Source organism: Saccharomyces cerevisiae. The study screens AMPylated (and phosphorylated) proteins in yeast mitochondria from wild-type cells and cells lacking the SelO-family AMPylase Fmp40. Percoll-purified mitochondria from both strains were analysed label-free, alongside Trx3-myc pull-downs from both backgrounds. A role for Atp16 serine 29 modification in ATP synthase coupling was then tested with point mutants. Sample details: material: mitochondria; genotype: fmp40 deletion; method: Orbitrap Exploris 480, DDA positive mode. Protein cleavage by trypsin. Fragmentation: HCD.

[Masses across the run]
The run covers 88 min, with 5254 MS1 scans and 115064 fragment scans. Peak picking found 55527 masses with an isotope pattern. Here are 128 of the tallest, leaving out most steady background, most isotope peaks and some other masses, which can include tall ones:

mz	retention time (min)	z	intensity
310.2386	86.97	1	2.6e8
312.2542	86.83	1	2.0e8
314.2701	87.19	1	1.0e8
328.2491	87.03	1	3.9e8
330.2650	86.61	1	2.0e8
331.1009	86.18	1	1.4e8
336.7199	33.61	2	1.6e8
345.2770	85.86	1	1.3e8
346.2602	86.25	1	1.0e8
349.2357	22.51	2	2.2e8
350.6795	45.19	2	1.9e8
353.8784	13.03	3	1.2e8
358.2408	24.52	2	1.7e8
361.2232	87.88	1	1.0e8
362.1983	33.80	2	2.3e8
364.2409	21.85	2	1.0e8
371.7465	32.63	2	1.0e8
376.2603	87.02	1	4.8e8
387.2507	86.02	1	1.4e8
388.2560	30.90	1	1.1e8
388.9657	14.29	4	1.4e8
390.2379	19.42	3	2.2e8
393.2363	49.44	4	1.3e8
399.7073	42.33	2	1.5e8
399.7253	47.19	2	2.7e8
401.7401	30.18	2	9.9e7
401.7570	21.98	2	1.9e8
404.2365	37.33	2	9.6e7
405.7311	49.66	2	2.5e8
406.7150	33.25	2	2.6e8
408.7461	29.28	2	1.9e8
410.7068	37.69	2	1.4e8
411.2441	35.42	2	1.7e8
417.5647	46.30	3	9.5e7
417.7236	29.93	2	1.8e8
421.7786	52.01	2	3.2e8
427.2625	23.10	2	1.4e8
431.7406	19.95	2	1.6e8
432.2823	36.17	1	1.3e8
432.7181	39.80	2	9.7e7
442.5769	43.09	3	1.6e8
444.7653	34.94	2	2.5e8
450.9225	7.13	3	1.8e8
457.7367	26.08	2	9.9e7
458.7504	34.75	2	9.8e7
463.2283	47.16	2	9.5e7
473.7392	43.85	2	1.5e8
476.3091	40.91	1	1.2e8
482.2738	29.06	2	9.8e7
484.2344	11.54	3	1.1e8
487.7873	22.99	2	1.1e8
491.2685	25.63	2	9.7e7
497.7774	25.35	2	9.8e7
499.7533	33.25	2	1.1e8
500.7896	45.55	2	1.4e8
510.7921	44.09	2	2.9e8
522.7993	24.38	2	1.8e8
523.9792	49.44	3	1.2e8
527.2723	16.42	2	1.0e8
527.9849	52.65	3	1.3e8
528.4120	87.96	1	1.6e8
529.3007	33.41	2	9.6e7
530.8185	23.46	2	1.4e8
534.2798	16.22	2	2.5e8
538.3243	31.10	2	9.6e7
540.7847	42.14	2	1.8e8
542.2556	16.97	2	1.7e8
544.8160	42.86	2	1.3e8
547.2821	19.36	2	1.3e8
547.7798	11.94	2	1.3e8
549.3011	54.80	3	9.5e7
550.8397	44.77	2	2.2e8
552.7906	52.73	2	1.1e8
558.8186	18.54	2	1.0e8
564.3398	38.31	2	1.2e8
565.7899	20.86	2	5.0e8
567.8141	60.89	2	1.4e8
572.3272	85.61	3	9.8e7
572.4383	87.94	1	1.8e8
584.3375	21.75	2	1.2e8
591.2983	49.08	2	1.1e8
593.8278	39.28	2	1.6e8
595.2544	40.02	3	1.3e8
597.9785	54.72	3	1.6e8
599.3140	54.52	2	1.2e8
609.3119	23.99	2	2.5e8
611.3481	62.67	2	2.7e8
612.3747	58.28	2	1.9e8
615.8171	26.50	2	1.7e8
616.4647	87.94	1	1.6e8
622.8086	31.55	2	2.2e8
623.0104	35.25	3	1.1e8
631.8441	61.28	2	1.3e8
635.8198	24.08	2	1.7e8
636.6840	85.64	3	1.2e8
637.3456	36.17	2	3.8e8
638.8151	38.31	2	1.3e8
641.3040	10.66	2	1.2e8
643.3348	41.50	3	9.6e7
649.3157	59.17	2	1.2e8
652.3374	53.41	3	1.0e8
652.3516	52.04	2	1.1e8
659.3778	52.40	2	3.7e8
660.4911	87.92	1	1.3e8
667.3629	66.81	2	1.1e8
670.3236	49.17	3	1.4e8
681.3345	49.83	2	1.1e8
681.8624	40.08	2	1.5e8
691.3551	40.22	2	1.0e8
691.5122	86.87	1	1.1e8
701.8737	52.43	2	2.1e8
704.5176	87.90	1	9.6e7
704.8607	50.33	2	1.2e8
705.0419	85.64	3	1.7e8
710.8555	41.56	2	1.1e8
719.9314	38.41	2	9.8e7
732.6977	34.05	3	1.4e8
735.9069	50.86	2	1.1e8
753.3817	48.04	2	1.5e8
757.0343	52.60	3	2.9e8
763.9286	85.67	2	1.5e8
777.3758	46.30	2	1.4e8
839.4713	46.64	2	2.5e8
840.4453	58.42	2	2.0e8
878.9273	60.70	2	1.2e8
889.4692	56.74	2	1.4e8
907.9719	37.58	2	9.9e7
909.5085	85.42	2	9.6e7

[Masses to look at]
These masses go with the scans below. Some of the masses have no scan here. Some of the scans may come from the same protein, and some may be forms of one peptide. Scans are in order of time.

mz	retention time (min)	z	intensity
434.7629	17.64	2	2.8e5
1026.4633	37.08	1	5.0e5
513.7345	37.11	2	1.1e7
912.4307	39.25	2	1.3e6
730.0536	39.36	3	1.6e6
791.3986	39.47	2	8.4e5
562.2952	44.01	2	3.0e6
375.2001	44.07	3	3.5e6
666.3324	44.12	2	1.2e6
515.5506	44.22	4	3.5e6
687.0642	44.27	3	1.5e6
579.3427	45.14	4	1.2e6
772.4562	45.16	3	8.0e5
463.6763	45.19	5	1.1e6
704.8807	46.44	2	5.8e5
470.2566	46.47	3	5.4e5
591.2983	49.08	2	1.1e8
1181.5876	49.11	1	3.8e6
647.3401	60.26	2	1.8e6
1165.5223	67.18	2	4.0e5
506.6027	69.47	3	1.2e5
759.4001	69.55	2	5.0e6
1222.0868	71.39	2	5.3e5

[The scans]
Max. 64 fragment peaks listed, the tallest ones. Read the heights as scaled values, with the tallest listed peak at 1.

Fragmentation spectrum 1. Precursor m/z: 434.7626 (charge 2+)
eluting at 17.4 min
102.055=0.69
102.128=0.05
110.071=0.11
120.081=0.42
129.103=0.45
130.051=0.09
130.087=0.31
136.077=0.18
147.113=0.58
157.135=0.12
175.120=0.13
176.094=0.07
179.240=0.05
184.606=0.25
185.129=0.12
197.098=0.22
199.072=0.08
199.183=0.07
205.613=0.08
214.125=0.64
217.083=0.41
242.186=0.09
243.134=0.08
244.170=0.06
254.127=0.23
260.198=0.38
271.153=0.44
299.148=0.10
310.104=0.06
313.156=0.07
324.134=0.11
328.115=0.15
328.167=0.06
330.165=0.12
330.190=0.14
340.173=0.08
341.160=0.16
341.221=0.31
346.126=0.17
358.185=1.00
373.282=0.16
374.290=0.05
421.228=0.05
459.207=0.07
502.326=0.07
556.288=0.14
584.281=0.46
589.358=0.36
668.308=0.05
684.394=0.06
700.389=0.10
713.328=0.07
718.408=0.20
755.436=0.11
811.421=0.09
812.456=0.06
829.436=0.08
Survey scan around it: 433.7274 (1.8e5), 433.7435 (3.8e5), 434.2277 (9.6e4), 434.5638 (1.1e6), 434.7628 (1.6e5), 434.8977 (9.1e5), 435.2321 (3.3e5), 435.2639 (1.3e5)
Marked peaks: 102.055 E immonium | 147.113 y1 | 129.103 y1-H2O | 341.221 y3 | 130.087 y1-NH3 | 157.135 a2 | 185.129 b2 | 755.436 y7 | 684.394 y6 | 244.170 y2
Proposed peptide: LAETLPPK (0.98)
Apparently also in the isolation window: NRSPEESELLK (3+), giving 260.198 y2 | 271.153 b2 | 358.185 b3 | 373.282 y3 | 502.326 y4 | 584.281 b5 | 589.358 y5 | 713.328 b6

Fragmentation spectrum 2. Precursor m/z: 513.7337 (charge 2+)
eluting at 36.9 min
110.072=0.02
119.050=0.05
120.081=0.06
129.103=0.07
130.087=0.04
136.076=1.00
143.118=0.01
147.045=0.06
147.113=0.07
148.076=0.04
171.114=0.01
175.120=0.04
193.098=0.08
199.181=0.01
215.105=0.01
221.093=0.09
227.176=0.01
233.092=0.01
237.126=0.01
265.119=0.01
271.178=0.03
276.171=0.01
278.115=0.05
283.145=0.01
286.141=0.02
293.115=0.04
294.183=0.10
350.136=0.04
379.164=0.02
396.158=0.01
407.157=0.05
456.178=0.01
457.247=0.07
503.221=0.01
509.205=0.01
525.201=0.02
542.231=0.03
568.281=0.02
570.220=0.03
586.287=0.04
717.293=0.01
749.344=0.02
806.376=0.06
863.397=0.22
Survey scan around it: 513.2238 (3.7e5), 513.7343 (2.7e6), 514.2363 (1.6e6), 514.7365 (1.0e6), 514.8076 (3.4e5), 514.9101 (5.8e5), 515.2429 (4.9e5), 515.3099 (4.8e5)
Marked peaks: 136.076 Y immonium | 863.397 y7 | 294.183 y2 | 221.093 b2 | 193.098 a2 | 147.113 y1 | 129.103 y1-H2O | 457.247 y3 | 806.376 y6 | 120.081 F immonium | 407.157 int(GGYE) | 278.115 b3 | 586.287 y4 | 130.087 y1-NH3 | 350.136 int(GYE) | 293.115 int(YE) | 570.220 b5 | 568.281 y4-H2O | 276.171 y2-H2O | 456.178 int(YEY) | 265.119 int(YE-CO)
Proposed peptide: YGGYEYFK (0.99)

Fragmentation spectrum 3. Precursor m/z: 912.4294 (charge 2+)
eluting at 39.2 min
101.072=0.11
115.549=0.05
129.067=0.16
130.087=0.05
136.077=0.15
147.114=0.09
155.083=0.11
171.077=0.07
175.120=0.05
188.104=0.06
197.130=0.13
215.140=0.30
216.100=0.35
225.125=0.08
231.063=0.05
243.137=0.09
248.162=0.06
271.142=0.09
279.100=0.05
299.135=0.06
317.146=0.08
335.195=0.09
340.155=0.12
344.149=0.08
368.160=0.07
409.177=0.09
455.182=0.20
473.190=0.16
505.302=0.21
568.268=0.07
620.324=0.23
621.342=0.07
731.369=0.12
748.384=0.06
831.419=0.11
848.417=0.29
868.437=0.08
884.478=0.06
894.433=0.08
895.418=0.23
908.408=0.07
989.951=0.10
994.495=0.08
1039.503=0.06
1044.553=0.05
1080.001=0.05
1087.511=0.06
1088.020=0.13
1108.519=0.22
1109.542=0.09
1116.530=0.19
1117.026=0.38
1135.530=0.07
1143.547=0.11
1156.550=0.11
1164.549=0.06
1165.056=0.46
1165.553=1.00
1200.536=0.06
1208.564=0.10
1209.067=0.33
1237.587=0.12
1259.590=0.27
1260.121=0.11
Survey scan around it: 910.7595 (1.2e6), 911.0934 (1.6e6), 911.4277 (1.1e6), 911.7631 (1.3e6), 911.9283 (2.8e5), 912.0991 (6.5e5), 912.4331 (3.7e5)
Marked peaks: 215.140 a2 | 620.324 y6 | 895.418 y8 | 1108.519 y10 | 505.302 y5 | 455.182 b4-H2O | 473.190 b4 | 1237.587 y11 | 731.369 y7-NH3 | 340.155 b3-H2O | 101.072 Q immonium | 335.195 y3 | 147.114 y1 | 243.137 b2 | 344.149 int(IDD) | 994.495 y9 | 225.125 b2-H2O | 568.268 b5-H2O | 248.162 y2 | 748.384 y7 | 130.087 y1-NH3
Proposed peptide: EIDDLENVM(+15.99)QN(+0.98)GLSTK via the M+1 peak (0.90)

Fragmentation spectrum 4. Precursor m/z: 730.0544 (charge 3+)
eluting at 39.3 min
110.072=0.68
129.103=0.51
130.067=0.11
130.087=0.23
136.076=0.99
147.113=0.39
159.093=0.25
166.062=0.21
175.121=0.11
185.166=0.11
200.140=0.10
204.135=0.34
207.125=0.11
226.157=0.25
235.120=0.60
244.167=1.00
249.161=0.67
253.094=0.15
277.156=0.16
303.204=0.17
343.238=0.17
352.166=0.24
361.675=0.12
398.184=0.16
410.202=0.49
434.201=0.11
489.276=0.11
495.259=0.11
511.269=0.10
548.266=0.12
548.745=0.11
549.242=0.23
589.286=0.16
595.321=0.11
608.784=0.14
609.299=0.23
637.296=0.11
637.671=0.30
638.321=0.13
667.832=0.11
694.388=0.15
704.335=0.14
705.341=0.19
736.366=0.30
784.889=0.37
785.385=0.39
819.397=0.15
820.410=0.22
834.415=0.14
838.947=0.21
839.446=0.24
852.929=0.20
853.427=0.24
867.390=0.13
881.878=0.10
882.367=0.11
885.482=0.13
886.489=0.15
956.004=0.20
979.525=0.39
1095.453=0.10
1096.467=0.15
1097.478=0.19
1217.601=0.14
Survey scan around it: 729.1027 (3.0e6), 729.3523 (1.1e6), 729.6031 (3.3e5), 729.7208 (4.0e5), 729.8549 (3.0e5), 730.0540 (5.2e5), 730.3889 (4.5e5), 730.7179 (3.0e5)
Marked peaks: 244.167 y2 | 136.076 Y immonium | 110.072 H immonium | 249.161 a2 | 129.103 y1-H2O | 979.525 y9 | 147.113 y1 | 637.671 y17³⁺ | 226.157 y2-H2O | 839.446 y15²⁺ M+1 | 130.087 y1-NH3 | 838.947 y15²⁺ | 956.004 y17²⁺ | 343.238 y3 | 398.184 int(YPH) | 277.156 b2 | 694.388 y6 | 595.321 y5 | 511.269 b4
Proposed peptide: LYPHYIGHNLGLDVHDVPK via the M+1 peak (0.99)

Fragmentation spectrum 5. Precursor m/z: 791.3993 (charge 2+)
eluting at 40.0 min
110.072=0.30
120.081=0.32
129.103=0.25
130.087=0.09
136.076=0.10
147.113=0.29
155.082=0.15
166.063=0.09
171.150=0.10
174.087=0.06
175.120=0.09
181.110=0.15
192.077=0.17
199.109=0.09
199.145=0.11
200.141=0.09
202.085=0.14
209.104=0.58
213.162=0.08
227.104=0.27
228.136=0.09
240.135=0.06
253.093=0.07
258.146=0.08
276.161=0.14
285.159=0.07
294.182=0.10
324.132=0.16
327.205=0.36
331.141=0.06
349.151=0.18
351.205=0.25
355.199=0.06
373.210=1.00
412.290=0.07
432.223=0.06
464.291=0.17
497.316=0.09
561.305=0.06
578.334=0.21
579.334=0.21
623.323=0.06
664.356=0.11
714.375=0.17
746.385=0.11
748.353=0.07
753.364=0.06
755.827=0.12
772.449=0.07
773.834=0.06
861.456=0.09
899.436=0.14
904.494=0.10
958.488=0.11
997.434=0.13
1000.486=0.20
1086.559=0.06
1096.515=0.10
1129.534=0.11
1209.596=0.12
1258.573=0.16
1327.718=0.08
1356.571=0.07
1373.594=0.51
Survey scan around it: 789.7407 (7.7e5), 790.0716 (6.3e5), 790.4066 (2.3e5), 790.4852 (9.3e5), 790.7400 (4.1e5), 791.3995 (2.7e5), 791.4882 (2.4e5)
Marked peaks: 373.210 y3 | 120.081 F immonium | 147.113 y1 | 129.103 y1-H2O | 349.151 b3 | 202.085 b2 | 276.161 y2 | 997.434 b8 | 1209.596 b10 | 958.488 y8 | 1096.515 b9 | 130.087 y1-NH3 | 258.146 y2-H2O | 355.199 y3-H2O | 331.141 b3-H2O | 1086.559 y9 | 174.087 a2 | 753.364 b6
Proposed peptide: NSFFKEDEVIPEK (0.99)

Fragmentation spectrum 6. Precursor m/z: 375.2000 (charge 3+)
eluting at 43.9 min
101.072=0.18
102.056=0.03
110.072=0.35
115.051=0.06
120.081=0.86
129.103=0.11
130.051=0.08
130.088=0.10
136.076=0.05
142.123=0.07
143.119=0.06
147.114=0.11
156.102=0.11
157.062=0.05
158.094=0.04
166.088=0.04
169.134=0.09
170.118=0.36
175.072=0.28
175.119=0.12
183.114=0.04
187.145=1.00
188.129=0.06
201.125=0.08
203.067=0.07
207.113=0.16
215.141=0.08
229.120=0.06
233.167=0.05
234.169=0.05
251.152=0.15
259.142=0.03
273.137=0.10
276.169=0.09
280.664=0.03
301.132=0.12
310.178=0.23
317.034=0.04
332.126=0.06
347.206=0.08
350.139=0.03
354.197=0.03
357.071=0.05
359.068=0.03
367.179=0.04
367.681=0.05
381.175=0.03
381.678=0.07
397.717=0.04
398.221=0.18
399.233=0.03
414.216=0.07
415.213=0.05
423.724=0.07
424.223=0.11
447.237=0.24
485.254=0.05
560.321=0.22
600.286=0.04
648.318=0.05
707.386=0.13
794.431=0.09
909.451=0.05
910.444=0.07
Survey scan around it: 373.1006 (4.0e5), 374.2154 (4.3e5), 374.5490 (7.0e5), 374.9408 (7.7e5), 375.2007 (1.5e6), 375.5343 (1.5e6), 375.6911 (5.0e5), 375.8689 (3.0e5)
Marked peaks: 187.145 a2 | 120.081 F immonium | 110.072 H immonium | 175.072 int(DS-CO) | 447.237 y3 | 310.178 y2 | 560.321 y4 | 398.221 int(FLH) | 251.152 int(LH) | 707.386 y5 | 301.132 int(HY) | 147.114 y1 | 129.103 y1-H2O | 273.137 int(HY-CO) | 130.088 y1-NH3 | 794.431 y6 | 201.125 int(LD-CO) | 215.141 b2 | 203.067 int(DS) | 414.216 int(LHY) | 229.120 int(LD) | 332.126 int(DSF-H2O) | 136.076 Y immonium | 485.254 int(SFLH) | 909.451 y7 | 397.717 y6²⁺ | 354.197 y5²⁺ | 350.139 int(DSF) | 280.664 y4²⁺
Proposed peptide: TLDSFLHYK (0.98)

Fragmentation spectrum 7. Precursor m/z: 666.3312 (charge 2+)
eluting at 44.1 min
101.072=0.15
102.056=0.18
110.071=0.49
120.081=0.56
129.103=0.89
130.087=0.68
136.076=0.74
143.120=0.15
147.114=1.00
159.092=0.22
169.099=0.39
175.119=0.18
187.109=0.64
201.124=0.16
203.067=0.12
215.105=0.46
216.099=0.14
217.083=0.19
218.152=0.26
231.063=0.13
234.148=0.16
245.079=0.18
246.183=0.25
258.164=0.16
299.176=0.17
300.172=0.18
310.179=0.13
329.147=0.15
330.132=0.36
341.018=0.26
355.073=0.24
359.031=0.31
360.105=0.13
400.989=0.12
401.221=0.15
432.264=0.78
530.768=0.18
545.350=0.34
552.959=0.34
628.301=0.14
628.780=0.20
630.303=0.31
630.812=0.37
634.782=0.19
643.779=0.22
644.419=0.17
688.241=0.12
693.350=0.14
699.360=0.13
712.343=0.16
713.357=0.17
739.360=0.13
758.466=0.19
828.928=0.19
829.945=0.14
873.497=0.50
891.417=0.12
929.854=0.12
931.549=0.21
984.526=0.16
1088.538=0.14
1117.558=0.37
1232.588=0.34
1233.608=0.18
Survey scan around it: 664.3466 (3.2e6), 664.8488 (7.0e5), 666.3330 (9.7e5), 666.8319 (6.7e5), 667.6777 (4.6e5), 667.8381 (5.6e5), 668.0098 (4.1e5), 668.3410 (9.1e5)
Marked peaks: no assignments
Proposed peptide: no confident match

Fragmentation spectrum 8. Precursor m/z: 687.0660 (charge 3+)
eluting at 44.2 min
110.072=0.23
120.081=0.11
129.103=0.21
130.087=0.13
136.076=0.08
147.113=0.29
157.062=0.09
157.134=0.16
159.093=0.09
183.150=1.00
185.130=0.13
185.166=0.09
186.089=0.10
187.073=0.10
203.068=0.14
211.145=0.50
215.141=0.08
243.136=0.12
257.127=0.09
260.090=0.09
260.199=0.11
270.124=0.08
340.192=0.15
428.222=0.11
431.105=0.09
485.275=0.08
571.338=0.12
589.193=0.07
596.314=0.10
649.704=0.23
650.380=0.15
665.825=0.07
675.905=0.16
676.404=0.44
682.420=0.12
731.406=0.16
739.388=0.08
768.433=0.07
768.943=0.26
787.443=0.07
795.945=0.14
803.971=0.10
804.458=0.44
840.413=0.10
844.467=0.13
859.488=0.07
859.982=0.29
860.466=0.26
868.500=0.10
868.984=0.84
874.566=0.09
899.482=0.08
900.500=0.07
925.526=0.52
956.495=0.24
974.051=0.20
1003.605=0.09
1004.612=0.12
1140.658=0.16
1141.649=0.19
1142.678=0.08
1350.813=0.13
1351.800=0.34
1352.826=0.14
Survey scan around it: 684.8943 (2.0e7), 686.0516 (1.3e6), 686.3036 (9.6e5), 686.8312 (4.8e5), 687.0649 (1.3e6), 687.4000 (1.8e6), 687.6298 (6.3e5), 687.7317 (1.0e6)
Marked peaks: 183.150 a2 | 211.145 b2 | 147.113 y1 | 859.982 y15-NH3²⁺ | 110.072 H immonium | 129.103 y1-H2O | 1140.658 y9 | 675.905 y11²⁺ | 731.406 y12-NH3²⁺ | 340.192 int(PIE) | 130.087 y1-NH3 | 1350.813 y11 | 260.199 y2 | 120.081 F immonium | 803.971 y14²⁺ | 868.500 y15²⁺ | 257.127 int(AGQ) | 874.566 y7 | 1003.605 y8 | 900.500 b16²⁺ | 768.433 y13²⁺ | 859.488 y15-H2O²⁺
Proposed peptide: IPIEAGQPLHETRPFLIK (0.99)

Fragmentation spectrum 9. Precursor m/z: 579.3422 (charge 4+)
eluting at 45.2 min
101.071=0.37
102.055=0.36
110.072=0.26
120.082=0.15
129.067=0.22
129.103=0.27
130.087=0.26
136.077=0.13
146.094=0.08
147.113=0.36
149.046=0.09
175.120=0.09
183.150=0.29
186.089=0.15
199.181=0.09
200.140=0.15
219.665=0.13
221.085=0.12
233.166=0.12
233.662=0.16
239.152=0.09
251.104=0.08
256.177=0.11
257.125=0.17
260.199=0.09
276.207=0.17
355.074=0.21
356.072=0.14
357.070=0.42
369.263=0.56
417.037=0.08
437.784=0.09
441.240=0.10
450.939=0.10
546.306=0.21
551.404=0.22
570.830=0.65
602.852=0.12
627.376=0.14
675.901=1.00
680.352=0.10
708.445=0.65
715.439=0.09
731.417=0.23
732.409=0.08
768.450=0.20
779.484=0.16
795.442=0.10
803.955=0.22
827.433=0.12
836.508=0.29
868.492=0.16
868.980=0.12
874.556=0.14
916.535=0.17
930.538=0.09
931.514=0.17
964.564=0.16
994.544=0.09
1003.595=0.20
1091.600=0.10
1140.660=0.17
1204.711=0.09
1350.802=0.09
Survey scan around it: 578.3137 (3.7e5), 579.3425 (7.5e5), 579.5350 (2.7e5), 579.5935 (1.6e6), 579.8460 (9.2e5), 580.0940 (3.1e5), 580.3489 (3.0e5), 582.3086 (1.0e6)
Compared with scan 8, the neutral mass is about 255.16 Da heavier. The peaks in common include that scan's y7, y8, y9, y11, y11²⁺, y13²⁺, y14²⁺ and y15²⁺.
Marked peaks: 675.901 y11²⁺ | 708.445 b6 | 570.830 y9²⁺ | 369.263 b3 | 101.071 Q immonium | 147.113 y1 | 102.055 E immonium | 836.508 b8 | 129.103 y1-H2O | 130.087 y1-NH3 | 110.072 H immonium | 731.417 y12-NH3²⁺ | 803.955 y14²⁺ | 129.067 int(AG) | 1003.595 y8 | 768.450 y13²⁺ | 257.125 int(AGQ) | 1140.660 y9 | 868.492 y15²⁺ | 233.662 b4²⁺ | 779.484 b7 | 964.564 b9 | 186.089 int(GQ) | 120.082 F immonium | 627.376 y10²⁺ | 874.556 y7 | 256.177 b2 | 450.939 y11³⁺ | 795.442 y14-NH3²⁺ | 260.199 y2 | 1350.802 y11 | 437.784 y7²⁺ | 239.152 b2-NH3
Proposed peptide: VRIPIEAGQPLHETRPFLIK (0.99)

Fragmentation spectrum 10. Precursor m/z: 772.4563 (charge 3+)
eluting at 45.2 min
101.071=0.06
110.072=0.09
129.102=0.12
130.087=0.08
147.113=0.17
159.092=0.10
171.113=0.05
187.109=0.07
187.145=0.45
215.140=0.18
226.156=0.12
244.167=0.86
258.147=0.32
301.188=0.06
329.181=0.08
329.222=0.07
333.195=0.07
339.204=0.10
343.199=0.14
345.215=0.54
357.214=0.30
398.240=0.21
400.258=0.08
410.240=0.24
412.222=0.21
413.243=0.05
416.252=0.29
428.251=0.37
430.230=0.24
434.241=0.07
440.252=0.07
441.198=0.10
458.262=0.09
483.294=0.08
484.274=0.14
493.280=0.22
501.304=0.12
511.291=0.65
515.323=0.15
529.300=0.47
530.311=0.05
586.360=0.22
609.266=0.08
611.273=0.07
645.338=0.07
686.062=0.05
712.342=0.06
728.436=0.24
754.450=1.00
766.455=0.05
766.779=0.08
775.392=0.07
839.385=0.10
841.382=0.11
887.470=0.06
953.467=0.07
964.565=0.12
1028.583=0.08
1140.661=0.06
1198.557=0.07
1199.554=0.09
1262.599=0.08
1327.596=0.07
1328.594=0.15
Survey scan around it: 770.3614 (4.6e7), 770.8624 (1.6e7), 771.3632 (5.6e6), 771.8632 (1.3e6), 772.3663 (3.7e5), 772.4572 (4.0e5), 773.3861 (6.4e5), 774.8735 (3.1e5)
Marked peaks: 187.145 y3²⁺ | 410.240 b8-NH3²⁺ | 147.113 y1 | 964.565 b9 | 129.102 y1-H2O | 110.072 H immonium | 130.087 y1-NH3 | 1140.661 y9 | 101.071 Q immonium | 766.455 parent-NH3³⁺
Proposed peptide: VRIPIEAGQPLHETRPFLIK via the M+1 peak (0.35)

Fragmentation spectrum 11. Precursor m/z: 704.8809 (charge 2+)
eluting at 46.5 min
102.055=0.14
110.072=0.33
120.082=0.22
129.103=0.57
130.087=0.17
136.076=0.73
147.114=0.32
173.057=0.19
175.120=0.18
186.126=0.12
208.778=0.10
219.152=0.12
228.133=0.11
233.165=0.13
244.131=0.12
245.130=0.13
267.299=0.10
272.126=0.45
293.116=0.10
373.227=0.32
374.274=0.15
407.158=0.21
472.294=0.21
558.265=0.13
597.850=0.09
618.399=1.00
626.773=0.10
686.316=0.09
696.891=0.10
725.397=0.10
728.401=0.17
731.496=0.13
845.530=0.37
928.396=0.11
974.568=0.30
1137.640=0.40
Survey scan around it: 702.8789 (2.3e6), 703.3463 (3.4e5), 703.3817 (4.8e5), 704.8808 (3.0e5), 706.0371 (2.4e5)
Marked peaks: 618.399 y5 | 136.076 Y immonium | 129.103 y1-H2O | 272.126 b3 | 1137.640 y9 | 845.530 y7 | 147.114 y1 | 373.227 int(PFK) | 974.568 y8 | 120.082 F immonium | 472.294 int(PFKV) | 407.158 int(YEN) | 173.057 b2 | 130.087 y1-NH3 | 374.274 y3 | 102.055 E immonium | 245.130 int(PF) | 731.496 y6 | 244.131 a3 | 293.116 int(YE)
Proposed peptide: DGVYENIPFKVK (0.99)

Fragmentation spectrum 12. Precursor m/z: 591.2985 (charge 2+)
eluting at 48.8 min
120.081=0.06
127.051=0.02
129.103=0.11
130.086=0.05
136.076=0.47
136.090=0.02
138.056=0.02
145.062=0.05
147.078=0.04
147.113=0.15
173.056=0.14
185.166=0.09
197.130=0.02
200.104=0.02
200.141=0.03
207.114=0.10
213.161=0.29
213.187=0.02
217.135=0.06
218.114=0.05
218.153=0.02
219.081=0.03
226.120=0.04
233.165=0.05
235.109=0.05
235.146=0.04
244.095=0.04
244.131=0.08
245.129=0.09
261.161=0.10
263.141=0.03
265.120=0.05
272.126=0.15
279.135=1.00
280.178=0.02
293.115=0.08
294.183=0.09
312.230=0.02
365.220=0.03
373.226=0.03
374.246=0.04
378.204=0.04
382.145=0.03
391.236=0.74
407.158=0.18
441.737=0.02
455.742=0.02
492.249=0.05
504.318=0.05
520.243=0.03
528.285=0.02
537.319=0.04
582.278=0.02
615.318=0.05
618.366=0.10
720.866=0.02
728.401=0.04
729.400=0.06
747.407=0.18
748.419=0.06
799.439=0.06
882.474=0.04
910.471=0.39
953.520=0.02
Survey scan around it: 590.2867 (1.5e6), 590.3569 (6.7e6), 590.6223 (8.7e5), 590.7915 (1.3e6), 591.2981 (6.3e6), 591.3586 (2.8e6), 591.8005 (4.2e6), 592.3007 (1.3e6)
Relative to scan 11, the neutral mass is about 227.16 Da lighter. The peaks in common include that scan's b2, b3 and y1. Moved by the same mass: scan 11's y5 to 391.236 (y3 here), y7 to 618.366 (y5 here), y8 to 747.407 (y6 here), y9 to 910.471 (y7 here).
Marked peaks: 391.236 y3 | 136.076 Y immonium | 910.471 y7 | 407.158 int(YEN) | 747.407 y6 | 272.126 b3 | 147.113 y1 | 173.056 b2 | 129.103 y1-H2O | 618.366 y5 | 245.129 int(PF) | 294.183 y2 | 244.131 a3 | 293.115 int(YE) | 120.081 F immonium | 217.135 int(PF-CO) | 729.400 y6-H2O | 130.086 y1-NH3 | 504.318 y4 | 265.120 int(YE-CO) | 145.062 a2 | 244.095 int(EN) | 235.146 int(VY-CO) | 373.226 y3-H2O | 263.141 int(VY) | 520.243 int(YENI) | 455.742 y7²⁺
Proposed peptide: DGVYENIPFK (0.99)

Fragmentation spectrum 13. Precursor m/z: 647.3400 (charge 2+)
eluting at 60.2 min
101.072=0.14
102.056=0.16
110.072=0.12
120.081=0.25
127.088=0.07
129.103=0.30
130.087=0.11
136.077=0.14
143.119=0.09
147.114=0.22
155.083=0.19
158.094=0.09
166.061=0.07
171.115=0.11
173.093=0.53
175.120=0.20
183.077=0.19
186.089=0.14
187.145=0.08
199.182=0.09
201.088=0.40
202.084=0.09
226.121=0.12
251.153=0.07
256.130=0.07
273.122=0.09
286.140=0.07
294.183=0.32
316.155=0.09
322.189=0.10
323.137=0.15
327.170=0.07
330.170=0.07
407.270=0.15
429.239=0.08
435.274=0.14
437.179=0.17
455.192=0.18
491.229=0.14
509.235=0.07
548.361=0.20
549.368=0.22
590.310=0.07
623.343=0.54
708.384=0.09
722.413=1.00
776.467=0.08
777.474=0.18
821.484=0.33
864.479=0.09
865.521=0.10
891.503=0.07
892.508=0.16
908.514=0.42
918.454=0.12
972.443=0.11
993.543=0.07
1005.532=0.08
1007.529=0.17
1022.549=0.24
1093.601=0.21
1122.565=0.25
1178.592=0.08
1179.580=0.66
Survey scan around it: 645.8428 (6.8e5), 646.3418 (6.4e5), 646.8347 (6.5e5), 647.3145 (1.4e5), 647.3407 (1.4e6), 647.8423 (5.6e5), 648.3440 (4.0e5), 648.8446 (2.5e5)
Marked peaks: 722.413 y6 | 623.343 y5 | 173.093 a2 | 908.514 y8 | 201.088 b2 | 821.484 y7 | 294.183 y2 | 129.103 y1-H2O | 120.081 F immonium | 1022.549 y9 | 147.114 y1 | 1093.601 y10 | 183.077 b2-H2O | 455.192 b5-H2O | 102.056 a1 | 407.270 y3 | 186.089 int(AN) | 130.087 y1-NH3 | 158.094 int(AN-CO) | 202.084 int(NS) | 316.155 int(VSE) | 273.122 int(ANS) | 1005.532 y9-NH3 | 429.239 int(VSEI) | 330.170 int(SEI)
Proposed peptide: EAANSVVSEIFK (0.99)

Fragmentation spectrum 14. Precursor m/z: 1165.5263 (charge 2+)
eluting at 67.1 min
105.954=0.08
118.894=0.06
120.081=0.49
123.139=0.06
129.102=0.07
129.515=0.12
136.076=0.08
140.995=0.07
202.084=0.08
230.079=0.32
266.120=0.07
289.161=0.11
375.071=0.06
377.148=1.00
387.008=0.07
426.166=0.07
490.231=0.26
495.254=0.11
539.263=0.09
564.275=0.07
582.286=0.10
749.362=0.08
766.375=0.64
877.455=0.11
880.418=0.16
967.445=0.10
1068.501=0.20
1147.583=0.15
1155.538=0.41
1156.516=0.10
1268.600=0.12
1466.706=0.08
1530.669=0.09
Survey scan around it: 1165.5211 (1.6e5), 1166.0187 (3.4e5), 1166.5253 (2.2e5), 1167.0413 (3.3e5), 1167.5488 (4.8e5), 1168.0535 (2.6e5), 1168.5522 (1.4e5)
Marked peaks: 377.148 b3 | 766.375 y7 | 120.081 F immonium | 1155.538 y11 | 230.079 b2 | 490.231 b4 | 1068.501 y10 | 880.418 y8 | 1268.600 y12 | 495.254 y4 | 1156.516 parent-H2O²⁺ | 582.286 y5 | 967.445 y9 | 1530.669 y14 | 136.076 Y immonium | 202.084 a2 | 426.166 int(YFD) | 129.102 y1-H2O | 564.275 y5-H2O
Proposed peptide: NDFIYFDM(+15.99)LSTSNPSSSNFK (0.99)

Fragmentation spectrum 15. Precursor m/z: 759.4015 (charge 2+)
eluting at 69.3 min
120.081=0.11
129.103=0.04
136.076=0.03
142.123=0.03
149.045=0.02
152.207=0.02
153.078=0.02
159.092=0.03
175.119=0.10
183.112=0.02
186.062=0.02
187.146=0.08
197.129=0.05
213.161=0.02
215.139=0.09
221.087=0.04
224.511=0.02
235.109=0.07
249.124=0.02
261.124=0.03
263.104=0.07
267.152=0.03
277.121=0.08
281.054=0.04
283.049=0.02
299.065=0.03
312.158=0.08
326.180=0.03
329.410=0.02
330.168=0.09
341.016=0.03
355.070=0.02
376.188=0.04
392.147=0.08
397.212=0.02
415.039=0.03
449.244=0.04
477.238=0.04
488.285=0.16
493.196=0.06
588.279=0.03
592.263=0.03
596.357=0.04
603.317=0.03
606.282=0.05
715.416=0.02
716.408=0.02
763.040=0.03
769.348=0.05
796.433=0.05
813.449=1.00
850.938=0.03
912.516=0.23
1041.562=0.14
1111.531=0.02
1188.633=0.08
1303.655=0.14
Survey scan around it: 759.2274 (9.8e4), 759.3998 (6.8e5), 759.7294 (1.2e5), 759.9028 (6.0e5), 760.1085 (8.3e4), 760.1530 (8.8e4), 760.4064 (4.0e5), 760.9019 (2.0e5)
Marked peaks: 813.449 y7 | 912.516 y8 | 488.285 y4 | 1041.562 y9 | 1303.655 y11 | 120.081 F immonium | 175.119 y1 | 215.139 b2 | 330.168 b3 | 187.146 a2 | 277.121 int(FE) | 1188.633 y10 | 392.147 int(DFE) | 312.158 b3-H2O | 263.104 int(DF) | 235.109 int(DF-CO) | 493.196 int(TDFE) | 606.282 b5 | 796.433 y7-NH3 | 197.129 b2-H2O | 477.238 b4 | 376.188 int(FEV) | 449.244 a4 | 603.317 y5 | 249.124 int(FE-CO) | 397.212 int(PIDA)
Proposed peptide: LTDFEVPIDALER (0.99)

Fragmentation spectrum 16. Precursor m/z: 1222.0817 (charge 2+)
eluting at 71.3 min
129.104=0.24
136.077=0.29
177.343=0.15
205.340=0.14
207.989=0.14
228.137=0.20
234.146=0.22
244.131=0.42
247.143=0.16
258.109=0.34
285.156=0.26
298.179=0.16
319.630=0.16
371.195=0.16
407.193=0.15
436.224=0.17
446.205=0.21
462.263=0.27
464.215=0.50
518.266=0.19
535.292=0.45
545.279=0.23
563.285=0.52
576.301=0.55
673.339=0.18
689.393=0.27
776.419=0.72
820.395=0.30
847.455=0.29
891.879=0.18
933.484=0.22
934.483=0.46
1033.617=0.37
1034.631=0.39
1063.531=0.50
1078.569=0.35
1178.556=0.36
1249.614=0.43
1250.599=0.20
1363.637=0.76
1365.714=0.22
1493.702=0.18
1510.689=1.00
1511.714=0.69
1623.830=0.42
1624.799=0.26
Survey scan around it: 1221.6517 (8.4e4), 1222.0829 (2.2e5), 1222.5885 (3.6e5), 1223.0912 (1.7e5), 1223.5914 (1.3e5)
Marked peaks: 1510.689 y14 | 1363.637 y13 | 776.419 y7 | 576.301 y5 | 563.285 b6 | 1063.531 y10 | 464.215 b5 | 934.483 y9 | 535.292 a6 | 1249.614 y12 | 244.131 b3 | 1178.556 y11 | 258.109 int(QE) | 820.395 b8 | 136.077 Y immonium | 847.455 y8 | 462.263 y4 | 689.393 y6 | 285.156 int(GVQ) | 129.104 y1-H2O | 545.279 b6-H2O | 234.146 y2 | 933.484 b9 | 446.205 b5-H2O | 228.137 int(VQ) | 518.266 int(QEIF) | 1493.702 y14-NH3 | 673.339 b7-H2O | 436.224 a5 | 371.195 int(QEI) | 407.193 b4
Proposed peptide: SGVYGVQEIFNADESASINDLSK (0.90)

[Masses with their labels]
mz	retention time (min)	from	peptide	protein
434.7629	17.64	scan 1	LAETLPPK	ICP55
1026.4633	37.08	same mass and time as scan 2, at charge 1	YGGYEYFK	PIC2
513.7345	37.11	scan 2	YGGYEYFK	PIC2
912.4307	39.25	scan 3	EIDDLENVM(+15.99)QN(+0.98)GLSTK via the M+1 peak	ICP55
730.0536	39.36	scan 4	LYPHYIGHNLGLDVHDVPK via the M+1 peak	ICP55
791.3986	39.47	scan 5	NSFFKEDEVIPEK	NUC1
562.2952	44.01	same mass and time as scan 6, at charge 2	TLDSFLHYK	ICP55 (or a close relative)
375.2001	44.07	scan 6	TLDSFLHYK	ICP55 (or a close relative)
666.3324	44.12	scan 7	unknown	-
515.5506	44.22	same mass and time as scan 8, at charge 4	IPIEAGQPLHETRPFLIK	ICP55
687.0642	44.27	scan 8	IPIEAGQPLHETRPFLIK	ICP55
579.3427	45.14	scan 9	VRIPIEAGQPLHETRPFLIK	ICP55
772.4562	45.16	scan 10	VRIPIEAGQPLHETRPFLIK via the M+1 peak (only a guess)	ICP55, if the peptide is right
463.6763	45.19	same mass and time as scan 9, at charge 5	VRIPIEAGQPLHETRPFLIK	ICP55
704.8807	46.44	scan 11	DGVYENIPFKVK	COX8
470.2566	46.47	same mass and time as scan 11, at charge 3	DGVYENIPFKVK	COX8
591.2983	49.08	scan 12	DGVYENIPFK	COX8
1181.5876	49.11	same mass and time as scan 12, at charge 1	DGVYENIPFK	COX8
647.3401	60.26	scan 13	EAANSVVSEIFK	AIM23
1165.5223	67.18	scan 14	NDFIYFDM(+15.99)LSTSNPSSSNFK	ICP55
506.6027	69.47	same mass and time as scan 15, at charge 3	LTDFEVPIDALER	NUC1
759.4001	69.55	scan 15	LTDFEVPIDALER	NUC1
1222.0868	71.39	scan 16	SGVYGVQEIFNADESASINDLSK	ICP55

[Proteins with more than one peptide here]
- Scans 1, 3, 4, 6, 8, 9, 14 and 16: 8 peptides of Intermediate cleaving peptidase 55 (ICP55, P40051). These scans cover residues 38-57, 77-84, 157-179, 188-207, 277-285, 410-428 and 487-502 of its 511 residues. 1 of the peptides could also come from a close relative. Scan 10 may belong here too.
- Scans 5 and 15: 2 peptides of Mitochondrial nuclease (NUC1, P08466). These scans cover residues 109-121 and 265-277 of its 329 residues.
- Scans 11 and 12: 2 peptides of Cytochrome c oxidase subunit 8, mitochondrial (COX8, P04039). These scans cover residues 32-43 of its 78 residues.